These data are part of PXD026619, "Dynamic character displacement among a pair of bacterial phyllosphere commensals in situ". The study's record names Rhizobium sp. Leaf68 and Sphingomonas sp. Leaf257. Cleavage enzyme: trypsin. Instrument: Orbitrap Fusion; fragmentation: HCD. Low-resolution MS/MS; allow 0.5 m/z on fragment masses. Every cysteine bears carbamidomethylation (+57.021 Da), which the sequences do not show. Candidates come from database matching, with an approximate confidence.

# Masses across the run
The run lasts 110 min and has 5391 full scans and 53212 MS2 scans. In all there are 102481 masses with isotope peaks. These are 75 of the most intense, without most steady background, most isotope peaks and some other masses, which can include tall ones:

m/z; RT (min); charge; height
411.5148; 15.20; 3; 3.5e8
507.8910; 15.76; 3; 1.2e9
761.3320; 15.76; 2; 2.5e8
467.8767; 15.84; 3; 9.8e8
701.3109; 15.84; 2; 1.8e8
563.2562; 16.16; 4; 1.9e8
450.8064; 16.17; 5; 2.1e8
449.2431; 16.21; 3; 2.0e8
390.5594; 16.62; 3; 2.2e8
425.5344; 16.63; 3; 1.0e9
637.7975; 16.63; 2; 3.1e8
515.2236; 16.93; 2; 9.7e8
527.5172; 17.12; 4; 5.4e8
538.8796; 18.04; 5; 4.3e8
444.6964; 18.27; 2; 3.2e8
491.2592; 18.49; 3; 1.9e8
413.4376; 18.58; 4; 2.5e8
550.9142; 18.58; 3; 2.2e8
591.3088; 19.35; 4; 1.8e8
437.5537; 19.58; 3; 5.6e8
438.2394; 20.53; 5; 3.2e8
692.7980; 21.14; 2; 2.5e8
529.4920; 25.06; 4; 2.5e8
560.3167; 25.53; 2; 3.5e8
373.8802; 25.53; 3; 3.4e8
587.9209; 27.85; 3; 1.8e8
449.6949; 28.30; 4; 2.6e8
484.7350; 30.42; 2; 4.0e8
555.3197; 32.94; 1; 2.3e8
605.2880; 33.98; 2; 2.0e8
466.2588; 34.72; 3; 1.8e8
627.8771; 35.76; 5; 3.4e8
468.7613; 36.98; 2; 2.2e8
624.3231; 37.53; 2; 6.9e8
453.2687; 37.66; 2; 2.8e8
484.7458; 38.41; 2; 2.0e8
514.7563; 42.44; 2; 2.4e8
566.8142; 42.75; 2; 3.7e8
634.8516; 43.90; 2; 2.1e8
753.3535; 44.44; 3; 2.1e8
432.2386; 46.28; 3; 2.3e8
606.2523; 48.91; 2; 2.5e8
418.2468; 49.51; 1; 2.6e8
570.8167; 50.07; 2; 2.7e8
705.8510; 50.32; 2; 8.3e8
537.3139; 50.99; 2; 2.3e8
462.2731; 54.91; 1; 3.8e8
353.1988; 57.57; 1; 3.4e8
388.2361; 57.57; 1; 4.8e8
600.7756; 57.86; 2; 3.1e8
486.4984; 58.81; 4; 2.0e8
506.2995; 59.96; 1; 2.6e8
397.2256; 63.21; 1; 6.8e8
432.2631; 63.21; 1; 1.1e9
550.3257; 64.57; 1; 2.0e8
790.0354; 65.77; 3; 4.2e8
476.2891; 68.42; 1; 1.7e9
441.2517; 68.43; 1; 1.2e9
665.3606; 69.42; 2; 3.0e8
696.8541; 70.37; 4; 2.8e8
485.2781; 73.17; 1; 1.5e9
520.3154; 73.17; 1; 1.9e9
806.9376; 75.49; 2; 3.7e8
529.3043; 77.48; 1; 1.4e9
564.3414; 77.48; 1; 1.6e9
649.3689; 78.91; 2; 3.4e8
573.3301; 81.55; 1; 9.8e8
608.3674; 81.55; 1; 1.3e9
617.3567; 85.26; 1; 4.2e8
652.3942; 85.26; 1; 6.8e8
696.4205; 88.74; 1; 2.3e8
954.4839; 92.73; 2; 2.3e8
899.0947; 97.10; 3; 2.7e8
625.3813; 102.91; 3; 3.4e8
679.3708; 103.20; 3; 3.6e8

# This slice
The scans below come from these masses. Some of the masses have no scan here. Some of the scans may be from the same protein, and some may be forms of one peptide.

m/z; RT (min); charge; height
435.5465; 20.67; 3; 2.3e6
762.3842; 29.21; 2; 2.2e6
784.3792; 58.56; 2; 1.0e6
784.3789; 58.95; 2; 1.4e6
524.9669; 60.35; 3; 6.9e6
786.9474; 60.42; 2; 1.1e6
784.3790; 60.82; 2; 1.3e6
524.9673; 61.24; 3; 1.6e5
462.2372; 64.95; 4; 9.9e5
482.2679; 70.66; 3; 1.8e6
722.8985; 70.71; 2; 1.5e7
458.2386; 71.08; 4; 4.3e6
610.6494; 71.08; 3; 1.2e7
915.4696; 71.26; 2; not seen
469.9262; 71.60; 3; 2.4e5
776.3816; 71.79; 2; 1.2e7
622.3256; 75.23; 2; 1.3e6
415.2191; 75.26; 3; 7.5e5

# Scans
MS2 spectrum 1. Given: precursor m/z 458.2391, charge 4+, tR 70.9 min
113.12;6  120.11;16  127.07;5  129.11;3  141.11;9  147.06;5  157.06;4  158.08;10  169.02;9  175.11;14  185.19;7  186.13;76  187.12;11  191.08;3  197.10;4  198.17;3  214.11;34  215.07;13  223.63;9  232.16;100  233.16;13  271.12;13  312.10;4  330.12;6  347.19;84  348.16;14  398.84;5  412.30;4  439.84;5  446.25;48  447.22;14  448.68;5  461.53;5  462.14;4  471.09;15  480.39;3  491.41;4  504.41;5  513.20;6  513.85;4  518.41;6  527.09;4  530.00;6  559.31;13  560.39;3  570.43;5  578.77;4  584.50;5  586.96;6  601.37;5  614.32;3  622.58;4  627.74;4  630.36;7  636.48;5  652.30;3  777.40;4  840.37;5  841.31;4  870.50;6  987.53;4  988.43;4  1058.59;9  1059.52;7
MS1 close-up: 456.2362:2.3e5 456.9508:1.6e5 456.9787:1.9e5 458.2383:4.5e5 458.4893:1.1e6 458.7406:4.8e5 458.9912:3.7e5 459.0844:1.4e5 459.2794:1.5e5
ID: NVGMGKDHTLFALVDGR, probability 0.99
Matched peaks:
120.11	Imm-F
157.06	y1-H2O
158.08	y1-NH3
175.11	y1
186.13	a2
197.10	b2-NH3
214.11	b2
223.63	y4++
232.16	y2
271.12	b3
330.12	y3-NH3
347.19	y3
446.25	y4
447.22	y4 13C
471.09	b9++ or y13-H2O+++
559.31	y5
560.39	y5 13C
630.36	y6
636.48	b12++
777.40	y7

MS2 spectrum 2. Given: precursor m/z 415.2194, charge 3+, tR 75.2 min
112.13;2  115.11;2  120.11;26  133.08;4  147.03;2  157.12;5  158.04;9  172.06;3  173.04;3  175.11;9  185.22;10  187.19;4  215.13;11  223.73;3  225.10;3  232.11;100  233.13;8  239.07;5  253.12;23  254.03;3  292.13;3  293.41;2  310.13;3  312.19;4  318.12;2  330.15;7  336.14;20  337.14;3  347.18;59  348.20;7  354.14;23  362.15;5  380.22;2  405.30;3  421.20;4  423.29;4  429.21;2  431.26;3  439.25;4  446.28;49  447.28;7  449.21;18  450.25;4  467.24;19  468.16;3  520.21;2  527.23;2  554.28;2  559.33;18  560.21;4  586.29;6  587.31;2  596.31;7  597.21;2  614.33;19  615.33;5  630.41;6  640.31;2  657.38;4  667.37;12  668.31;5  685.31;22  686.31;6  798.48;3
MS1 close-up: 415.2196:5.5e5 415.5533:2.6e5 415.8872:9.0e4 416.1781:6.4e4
Compared with scan 1, this peptide measures about 586.29 Da lighter. Shared peaks include scan 1's y1, y2, y3, y4, y5 and y6.
ID: DHTLFALVDGR, probability 0.99
Matched peaks:
120.11	Imm-F
157.12	y1-H2O
158.04	y1-NH3
175.11	y1
215.13	y2-NH3
225.10	a2
232.11	y2
253.12	b2
330.15	y3-NH3
336.14	b3-H2O
347.18	y3
354.14	b3
429.21	y4-NH3
446.28	y4
447.28	y4 13C
449.21	b8++ or b4-H2O
467.24	b4
468.16	b4 13C
559.33	y5
560.21	y5 13C
596.31	b5-H2O
597.21	b5-H2O 13C
614.33	b5
615.33	b5 13C
630.41	y6
667.37	b6-H2O
668.31	b6-H2O 13C
685.31	b6
686.31	b6 13C
798.48	b7

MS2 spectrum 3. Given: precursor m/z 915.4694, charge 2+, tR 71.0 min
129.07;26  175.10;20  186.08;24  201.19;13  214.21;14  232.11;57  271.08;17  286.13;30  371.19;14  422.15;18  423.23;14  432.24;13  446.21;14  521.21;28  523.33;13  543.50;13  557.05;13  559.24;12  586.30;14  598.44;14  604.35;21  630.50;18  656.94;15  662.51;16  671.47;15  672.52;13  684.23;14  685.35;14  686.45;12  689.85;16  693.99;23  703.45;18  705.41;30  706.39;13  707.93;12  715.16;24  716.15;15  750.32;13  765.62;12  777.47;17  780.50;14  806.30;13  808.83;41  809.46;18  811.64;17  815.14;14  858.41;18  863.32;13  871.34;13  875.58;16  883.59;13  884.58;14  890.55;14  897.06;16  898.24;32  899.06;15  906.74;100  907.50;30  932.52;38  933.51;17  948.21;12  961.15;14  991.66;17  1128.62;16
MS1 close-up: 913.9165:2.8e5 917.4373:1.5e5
The same neutral mass as scan 1, at another charge and at about the same time. The peaks in common include that scan's b2, b3, y1, y2, y4, y5, y6 and y7.
ID: NVGMGKDHTLFALVDGR, probability 0.99
Matched peaks:
175.10	y1
186.08	a2
214.21	b2
232.11	y2
271.08	b3
446.21	y4
559.24	y5
630.50	y6
685.35	b7-NH3
715.16	y13++
777.47	y7
780.50	y14++
808.83	y15++
858.41	y16++
890.55	y8
906.74	precursor-H2O++
991.66	y9
1128.62	y10

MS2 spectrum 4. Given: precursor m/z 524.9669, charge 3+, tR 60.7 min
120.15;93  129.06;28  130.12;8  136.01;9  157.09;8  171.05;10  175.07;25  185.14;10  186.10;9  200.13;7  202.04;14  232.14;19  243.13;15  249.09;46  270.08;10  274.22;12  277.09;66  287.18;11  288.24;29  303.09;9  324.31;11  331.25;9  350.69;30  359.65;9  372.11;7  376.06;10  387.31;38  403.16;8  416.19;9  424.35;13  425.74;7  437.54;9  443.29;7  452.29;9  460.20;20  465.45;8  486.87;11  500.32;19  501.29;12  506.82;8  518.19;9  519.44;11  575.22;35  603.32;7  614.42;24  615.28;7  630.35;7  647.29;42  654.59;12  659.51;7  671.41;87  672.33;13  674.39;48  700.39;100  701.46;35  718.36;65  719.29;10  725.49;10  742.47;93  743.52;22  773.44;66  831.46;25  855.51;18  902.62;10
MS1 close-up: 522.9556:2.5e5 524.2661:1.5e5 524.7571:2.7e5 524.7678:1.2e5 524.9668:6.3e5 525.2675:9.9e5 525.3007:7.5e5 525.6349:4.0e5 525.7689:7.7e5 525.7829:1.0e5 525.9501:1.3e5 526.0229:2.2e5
ID: KFGGQEAIAGNILVR, probability 0.99
Matched peaks:
120.15	Imm-F
157.09	y1-H2O
175.07	y1
274.22	y2
324.31	b6++
350.69	b7-H2O++
359.65	b7++
387.31	y3
416.19	b8++
500.32	y4
518.19	b5
614.42	y5
615.28	y5 13C
630.35	b6-NH3
647.29	b6
671.41	y6
672.33	y6 13C
718.36	b7
719.29	b7 13C
742.47	y7
743.52	y7 13C
831.46	b8
855.51	y8
902.62	b9

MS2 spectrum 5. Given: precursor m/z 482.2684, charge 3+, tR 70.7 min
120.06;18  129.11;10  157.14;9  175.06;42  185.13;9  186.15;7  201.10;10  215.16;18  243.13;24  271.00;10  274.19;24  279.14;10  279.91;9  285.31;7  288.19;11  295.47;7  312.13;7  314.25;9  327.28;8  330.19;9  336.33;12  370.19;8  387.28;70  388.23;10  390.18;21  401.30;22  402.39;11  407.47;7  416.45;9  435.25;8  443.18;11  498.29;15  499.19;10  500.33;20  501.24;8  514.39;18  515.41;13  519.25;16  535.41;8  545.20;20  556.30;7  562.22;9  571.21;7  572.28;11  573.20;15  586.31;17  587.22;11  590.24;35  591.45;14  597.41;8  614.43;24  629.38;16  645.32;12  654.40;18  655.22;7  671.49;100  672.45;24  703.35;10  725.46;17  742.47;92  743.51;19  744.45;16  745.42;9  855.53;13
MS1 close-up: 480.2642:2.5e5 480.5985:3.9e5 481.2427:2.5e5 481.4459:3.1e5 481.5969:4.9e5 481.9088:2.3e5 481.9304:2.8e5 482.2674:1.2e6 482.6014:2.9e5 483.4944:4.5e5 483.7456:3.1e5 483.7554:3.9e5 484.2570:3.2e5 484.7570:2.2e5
Against scan 4, the neutral mass is about 128.10 Da lighter. Recurring here: that scan's y1, y2, y3, y4, y5, y6, y7 and y8. Shifted by that mass: scan 4's b5 to 390.18 (b4 here), b6 to 519.25 (b5 here), b7 to 590.24 (b6 here), b8 to 703.35 (b7 here).
ID: FGGQEAIAGNILVR, probability 0.99
Matched peaks:
120.06	Imm-F
157.14	y1-H2O
175.06	y1
274.19	y2
336.33	y6++
370.19	y3-NH3
387.28	y3
388.23	y3 13C
390.18	b4
407.47	b9-H2O++
416.45	b9++
500.33	y4
519.25	b5
562.22	a6
572.28	b6-H2O
573.20	b6-NH3
586.31	b12++
590.24	b6
597.41	y5-NH3
614.43	y5
654.40	y6-NH3
655.22	y6-NH3 13C
671.49	y6
672.45	y6 13C
703.35	b7
725.46	y7-NH3
742.47	y7
743.51	y7 13C
855.53	y8

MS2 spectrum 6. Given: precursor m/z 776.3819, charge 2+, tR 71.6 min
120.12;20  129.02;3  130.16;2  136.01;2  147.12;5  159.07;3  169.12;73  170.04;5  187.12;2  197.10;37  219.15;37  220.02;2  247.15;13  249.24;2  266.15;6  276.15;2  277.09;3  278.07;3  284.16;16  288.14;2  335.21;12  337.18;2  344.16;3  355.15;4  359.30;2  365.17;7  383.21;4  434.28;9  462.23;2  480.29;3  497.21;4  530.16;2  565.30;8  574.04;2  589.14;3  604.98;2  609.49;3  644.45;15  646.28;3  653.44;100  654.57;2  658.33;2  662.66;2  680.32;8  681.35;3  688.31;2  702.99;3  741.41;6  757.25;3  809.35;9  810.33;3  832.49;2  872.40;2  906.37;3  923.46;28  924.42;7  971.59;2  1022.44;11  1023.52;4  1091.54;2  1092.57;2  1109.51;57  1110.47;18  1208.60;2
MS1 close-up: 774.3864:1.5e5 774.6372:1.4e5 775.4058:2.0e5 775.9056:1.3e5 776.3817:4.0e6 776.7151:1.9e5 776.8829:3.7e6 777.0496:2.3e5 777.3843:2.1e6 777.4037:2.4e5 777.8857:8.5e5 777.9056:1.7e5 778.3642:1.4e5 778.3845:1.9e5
ID: FVPVSVNEDMVGMK, probability 0.99
Matched peaks:
129.02	y1-H2O
147.12	y1
219.15	a2
247.15	b2
278.07	y2
335.21	y3
344.16	b3
434.28	y4
565.30	y5
644.45	y12-H2O++
653.44	y12++
680.32	y6
681.35	y6 13C
702.99	y13++
809.35	y7
810.33	y7 13C
872.40	b8
906.37	y8-NH3
923.46	y8
924.42	y8 13C
1022.44	y9
1023.52	y9 13C
1091.54	y10-H2O
1109.51	y10
1110.47	y10 13C

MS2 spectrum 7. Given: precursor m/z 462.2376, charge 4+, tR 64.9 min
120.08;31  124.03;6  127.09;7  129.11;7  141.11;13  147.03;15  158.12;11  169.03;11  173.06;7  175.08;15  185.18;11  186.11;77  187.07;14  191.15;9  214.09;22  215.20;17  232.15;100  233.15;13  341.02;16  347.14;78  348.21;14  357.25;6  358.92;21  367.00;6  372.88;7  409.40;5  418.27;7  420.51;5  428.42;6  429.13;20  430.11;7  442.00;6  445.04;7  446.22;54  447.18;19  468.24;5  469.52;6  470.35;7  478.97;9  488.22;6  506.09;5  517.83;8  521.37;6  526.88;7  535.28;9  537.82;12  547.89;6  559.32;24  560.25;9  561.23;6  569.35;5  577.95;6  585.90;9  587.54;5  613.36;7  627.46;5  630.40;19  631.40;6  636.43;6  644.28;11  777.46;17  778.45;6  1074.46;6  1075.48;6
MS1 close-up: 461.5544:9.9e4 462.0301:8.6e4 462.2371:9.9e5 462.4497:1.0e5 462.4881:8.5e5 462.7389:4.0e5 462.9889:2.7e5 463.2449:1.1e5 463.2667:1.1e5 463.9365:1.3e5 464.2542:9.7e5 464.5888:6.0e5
Compared with scan 1, the neutral mass is about 15.99 Da heavier. The peaks in common include scan 1's b2, y1, y2, y3, y4, y5, y6 and y7. Moved by the same mass, divided by the ion's charge: scan 1's b12++ to 644.28.
ID: NVGM(ox)GKDHTLFALVDGR, probability 0.99
Matched peaks:
120.08	Imm-F
158.12	y1-NH3
175.08	y1
186.11	a2
214.09	b2
232.15	y2
347.14	y3
418.27	b4
429.13	y4-NH3
430.11	y4-NH3 13C
446.22	y4
447.18	y4 13C
478.97	b9++
535.28	b10++
559.32	y5
560.25	y5 13C
630.40	y6
631.40	y6 13C
644.28	b12++
777.46	y7
778.45	y7 13C

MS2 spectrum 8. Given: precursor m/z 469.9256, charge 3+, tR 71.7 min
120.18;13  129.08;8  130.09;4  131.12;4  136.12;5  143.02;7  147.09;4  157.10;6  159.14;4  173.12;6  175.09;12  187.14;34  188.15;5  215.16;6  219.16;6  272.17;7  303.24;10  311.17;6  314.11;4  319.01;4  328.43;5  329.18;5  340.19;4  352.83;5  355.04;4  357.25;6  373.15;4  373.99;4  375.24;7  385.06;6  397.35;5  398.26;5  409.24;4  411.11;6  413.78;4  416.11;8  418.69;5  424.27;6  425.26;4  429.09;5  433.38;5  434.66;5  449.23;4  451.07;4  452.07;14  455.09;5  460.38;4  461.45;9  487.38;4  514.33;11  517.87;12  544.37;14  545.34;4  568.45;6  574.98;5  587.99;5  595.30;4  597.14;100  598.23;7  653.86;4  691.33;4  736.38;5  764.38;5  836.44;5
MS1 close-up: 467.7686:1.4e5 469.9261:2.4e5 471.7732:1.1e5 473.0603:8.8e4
ID: no peptide assigned

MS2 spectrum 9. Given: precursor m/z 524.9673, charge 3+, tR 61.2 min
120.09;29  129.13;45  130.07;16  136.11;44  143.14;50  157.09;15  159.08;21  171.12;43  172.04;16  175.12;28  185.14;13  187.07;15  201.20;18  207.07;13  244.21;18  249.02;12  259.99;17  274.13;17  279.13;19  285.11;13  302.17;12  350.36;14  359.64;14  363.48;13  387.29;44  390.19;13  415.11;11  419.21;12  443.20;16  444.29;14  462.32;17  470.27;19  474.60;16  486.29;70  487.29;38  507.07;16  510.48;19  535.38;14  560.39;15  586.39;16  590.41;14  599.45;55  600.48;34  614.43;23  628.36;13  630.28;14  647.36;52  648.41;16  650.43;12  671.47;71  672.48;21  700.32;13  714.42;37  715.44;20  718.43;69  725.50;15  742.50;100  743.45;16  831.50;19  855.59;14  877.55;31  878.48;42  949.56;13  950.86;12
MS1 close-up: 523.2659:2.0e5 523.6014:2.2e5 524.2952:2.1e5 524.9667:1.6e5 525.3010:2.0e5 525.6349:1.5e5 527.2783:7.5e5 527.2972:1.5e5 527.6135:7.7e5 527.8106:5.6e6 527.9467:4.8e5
The same precursor as scan 4. Shared peaks include scan 4's b8, y1, y2, y3, y5, y6, y7 and y8.
ID: KFGGQEAIAGNILVR, probability 0.99
Matched peaks:
120.09	Imm-F
175.12	y1
274.13	y2
359.64	b7++
387.29	y3
390.19	b4
614.43	y5
630.28	b6-NH3
647.36	b6
648.41	b6 13C
650.43	b13++
671.47	y6
672.48	y6 13C
718.43	b7
725.50	y7-NH3
742.50	y7
743.45	y7 13C
831.50	b8
855.59	y8

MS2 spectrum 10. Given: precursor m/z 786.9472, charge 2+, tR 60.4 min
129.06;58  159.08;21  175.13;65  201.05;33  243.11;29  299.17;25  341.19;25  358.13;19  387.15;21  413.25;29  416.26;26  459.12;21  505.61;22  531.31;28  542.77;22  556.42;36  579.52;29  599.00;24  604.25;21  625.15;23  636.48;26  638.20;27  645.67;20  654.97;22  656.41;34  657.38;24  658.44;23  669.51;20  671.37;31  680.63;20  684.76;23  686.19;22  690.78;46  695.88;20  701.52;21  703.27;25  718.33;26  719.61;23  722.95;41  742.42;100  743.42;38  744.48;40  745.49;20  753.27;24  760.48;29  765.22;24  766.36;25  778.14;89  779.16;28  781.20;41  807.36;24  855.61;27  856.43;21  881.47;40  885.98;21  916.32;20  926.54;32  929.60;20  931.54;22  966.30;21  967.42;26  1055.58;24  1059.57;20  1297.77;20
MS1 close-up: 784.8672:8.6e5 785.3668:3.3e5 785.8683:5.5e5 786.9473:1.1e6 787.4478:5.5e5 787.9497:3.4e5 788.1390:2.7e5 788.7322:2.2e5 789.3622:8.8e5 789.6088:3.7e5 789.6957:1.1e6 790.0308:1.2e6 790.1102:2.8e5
Same neutral mass as scan 9, at another charge. The peaks in common include that scan's b7, y1, y3, y6, y7 and y8.
ID: KFGGQEAIAGNILVR, probability 0.99
Matched peaks:
175.13	y1
387.15	y3
416.26	b8++
671.37	y6
718.33	b7
722.95	y14++
742.42	y7
743.42	y7 13C
778.14	precursor-H2O++
855.61	y8
926.54	y9
1055.58	y10
1297.77	y13

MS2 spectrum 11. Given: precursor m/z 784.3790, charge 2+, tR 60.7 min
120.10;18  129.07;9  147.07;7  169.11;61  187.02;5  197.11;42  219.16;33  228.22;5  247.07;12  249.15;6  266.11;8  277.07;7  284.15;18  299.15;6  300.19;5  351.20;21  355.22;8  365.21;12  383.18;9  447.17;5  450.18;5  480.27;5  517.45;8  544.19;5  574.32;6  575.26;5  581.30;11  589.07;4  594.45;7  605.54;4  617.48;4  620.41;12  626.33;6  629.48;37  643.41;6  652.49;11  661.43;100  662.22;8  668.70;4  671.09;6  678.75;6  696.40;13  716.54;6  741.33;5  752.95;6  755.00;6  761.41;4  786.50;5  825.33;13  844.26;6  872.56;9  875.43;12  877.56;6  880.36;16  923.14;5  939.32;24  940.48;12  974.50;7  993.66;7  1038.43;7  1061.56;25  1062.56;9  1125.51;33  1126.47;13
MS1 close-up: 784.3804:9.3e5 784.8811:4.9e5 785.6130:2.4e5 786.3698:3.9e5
Against scan 6, this peptide measures about 15.99 Da heavier. The peaks in common include scan 6's b2, b8 and y1. Shifted by that mass: that scan's y3 to 351.20, y4 to 450.18, y5 to 581.30, y6 to 696.40, y7 to 825.33.
ID: FVPVSVNEDMVGM(ox)K, probability 0.99
Matched peaks:
129.07	y1-H2O
147.07	y1
219.16	a2
247.07	b2
277.07	y2-NH3
351.20	y3
450.18	y4
581.30	y5
629.48	b6
652.49	y12-H2O++
661.43	y12++
696.40	y6
825.33	y7
872.56	b8
939.32	y8
940.48	y8 13C
1038.43	y9
1125.51	y10
1126.47	y10 13C

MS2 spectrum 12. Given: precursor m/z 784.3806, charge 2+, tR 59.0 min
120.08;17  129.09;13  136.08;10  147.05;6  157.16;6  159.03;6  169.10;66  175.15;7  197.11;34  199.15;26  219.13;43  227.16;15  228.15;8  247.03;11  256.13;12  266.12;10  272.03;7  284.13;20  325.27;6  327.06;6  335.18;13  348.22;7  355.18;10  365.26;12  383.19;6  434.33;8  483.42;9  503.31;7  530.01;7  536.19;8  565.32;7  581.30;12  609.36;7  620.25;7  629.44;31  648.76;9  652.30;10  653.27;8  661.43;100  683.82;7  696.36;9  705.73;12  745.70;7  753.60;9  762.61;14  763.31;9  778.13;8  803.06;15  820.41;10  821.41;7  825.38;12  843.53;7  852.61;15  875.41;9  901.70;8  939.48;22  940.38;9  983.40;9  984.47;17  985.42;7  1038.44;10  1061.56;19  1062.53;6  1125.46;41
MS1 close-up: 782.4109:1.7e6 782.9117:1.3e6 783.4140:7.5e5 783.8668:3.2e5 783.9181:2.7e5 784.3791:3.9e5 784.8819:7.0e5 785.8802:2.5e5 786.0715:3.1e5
The same precursor as scan 11, but 2 min earlier. A modification may sit on another residue here, which would move the fragments between the two sites. Recurring here: that scan's y1, y5, y6, y7, y8, y9, y10 and y12++.
ID: FVPVSVNEDM(ox)VGMK, probability 0.98
Matched peaks:
129.09	y1-H2O
147.05	y1
219.13	a2
247.03	b2
335.18	y3
434.33	y4
581.30	y5
629.44	b6
652.30	y12-H2O++
661.43	y12++
696.36	y6
825.38	y7
939.48	y8
940.38	y8 13C
1038.44	y9
1125.46	y10

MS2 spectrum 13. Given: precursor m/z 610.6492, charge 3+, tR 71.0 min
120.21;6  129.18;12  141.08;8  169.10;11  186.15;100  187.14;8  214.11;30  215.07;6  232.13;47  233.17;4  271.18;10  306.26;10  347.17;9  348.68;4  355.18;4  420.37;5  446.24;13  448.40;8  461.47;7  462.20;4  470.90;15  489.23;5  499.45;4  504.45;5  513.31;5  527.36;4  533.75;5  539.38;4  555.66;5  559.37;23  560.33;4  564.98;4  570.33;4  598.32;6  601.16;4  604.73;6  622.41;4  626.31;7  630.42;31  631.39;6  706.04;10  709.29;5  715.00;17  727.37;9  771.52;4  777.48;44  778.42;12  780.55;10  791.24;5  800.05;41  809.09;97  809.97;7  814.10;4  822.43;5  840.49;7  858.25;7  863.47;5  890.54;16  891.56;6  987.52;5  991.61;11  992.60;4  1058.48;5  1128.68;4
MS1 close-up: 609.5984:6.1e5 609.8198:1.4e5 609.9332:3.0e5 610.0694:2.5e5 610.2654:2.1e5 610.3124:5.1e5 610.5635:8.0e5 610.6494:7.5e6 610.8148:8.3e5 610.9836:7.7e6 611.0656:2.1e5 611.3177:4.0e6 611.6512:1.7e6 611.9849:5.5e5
Same neutral mass as scan 3, at another charge and at about the same time. Shared peaks include that scan's y6, y7, y8, y9, y10, y13++, y14++ and y15++.
ID: NVGMGKDHTLFALVDGR, probability 0.99
Matched peaks:
120.21	Imm-F
186.15	a2
214.11	b2
232.13	y2
271.18	b3
347.17	y3
420.37	b8++
446.24	y4
470.90	b9++
527.36	b10++
559.37	y5
560.33	y5 13C
564.98	y10++
570.33	b6-NH3
622.41	y11++
630.42	y6
631.39	y6 13C
706.04	y13-H2O++
715.00	y13++
777.48	y7
778.42	y7 13C
780.55	y14++
800.05	b15++
809.09	y15++
822.43	b8-NH3
890.54	y8
891.56	y8 13C
991.61	y9
992.60	y9 13C
1128.68	y10

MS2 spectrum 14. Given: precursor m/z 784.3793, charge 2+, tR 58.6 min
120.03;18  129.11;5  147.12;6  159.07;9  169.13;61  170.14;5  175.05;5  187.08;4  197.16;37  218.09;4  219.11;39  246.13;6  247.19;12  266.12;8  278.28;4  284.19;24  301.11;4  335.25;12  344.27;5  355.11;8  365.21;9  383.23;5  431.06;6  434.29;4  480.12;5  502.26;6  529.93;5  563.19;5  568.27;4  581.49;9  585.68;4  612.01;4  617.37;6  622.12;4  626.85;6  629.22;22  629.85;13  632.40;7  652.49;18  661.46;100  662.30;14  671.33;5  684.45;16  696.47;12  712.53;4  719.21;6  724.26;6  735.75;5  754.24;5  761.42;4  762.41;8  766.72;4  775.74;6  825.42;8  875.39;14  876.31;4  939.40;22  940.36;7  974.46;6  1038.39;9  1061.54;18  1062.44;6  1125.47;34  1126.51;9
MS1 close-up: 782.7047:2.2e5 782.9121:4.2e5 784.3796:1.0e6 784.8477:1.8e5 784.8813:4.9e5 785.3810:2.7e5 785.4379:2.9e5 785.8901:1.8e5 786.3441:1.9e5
The same precursor as scan 11, but 2 min earlier. A modification may sit on another residue here, which would move the fragments between the two sites. Recurring here: that scan's y1, y5, y6, y7, y8, y9, y10 and y12++.
ID: FVPVSVNEDM(ox)VGMK, probability 0.99
Matched peaks:
129.11	y1-H2O
147.12	y1
219.11	a2
247.19	b2
278.28	y2
335.25	y3
344.27	b3
434.29	y4
502.26	a5
581.49	y5
629.22	b6
652.49	y12-H2O++
661.46	y12++
696.47	y6
825.42	y7
939.40	y8
940.36	y8 13C
1038.39	y9
1125.47	y10
1126.51	y10 13C

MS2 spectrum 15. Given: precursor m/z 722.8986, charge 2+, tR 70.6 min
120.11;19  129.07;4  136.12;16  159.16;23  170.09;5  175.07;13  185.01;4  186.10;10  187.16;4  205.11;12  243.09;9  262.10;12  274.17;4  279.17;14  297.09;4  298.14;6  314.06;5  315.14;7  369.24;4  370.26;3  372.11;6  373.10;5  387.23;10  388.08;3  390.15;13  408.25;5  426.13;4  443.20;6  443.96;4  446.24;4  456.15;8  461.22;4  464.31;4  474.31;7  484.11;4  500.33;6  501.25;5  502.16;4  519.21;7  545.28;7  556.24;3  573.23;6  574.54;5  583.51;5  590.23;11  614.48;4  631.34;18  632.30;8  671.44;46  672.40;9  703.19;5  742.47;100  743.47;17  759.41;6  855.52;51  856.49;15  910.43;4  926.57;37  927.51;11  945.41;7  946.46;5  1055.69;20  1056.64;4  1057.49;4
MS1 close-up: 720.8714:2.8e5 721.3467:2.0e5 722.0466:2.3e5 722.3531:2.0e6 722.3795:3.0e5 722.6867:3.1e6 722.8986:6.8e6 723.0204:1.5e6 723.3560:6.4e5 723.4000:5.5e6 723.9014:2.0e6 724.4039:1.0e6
Same neutral mass as scan 5, at another charge and at about the same time. The peaks in common include scan 5's y1, y2, y3, y4, y5, y6, y7 and y8.
ID: FGGQEAIAGNILVR, probability 0.99
Matched peaks:
175.07	y1
205.11	b2
262.10	b3
274.17	y2
369.24	y3-H2O
372.11	b4-H2O
387.23	y3
388.08	y3 13C
390.15	b4
500.33	y4
519.21	b5
573.23	b6-NH3
590.23	b6
614.48	y5
671.44	y6
672.40	y6 13C
703.19	b7
742.47	y7
743.47	y7 13C
855.52	y8
856.49	y8 13C
926.57	y9
927.51	y9 13C
945.41	b10
946.46	b10 13C
1055.69	y10
1056.64	y10 13C

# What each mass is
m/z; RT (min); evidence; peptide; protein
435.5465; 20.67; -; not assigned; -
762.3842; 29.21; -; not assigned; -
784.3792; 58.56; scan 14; FVPVSVNEDM(ox)VGMK; rpsS
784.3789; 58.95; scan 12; FVPVSVNEDM(ox)VGMK; rpsS
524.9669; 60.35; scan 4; KFGGQEAIAGNILVR; rpmA
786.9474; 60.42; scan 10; KFGGQEAIAGNILVR; rpmA
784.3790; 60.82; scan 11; FVPVSVNEDMVGM(ox)K; rpsS
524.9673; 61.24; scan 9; KFGGQEAIAGNILVR; rpmA
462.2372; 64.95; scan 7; NVGM(ox)GKDHTLFALVDGR; rpmA
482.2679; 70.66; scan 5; FGGQEAIAGNILVR; rpmA
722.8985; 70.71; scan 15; FGGQEAIAGNILVR; rpmA
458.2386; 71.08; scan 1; NVGMGKDHTLFALVDGR; rpmA
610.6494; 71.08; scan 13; NVGMGKDHTLFALVDGR; rpmA
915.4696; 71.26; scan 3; NVGMGKDHTLFALVDGR; rpmA
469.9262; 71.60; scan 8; not assigned; -
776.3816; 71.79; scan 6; FVPVSVNEDMVGMK; rpsS
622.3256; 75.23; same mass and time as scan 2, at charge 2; DHTLFALVDGR; rpmA
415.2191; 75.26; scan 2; DHTLFALVDGR; rpmA

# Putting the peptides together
- Scans 1, 2, 3, 4, 5, 7, 9, 10, 13 and 15: 4 peptides of 50S ribosomal protein L27 (rpmA, A0ABU5LQH5, Sphingomonas sanguinis). These scans cover residues 25-39 and 50-66 of its 88 residues.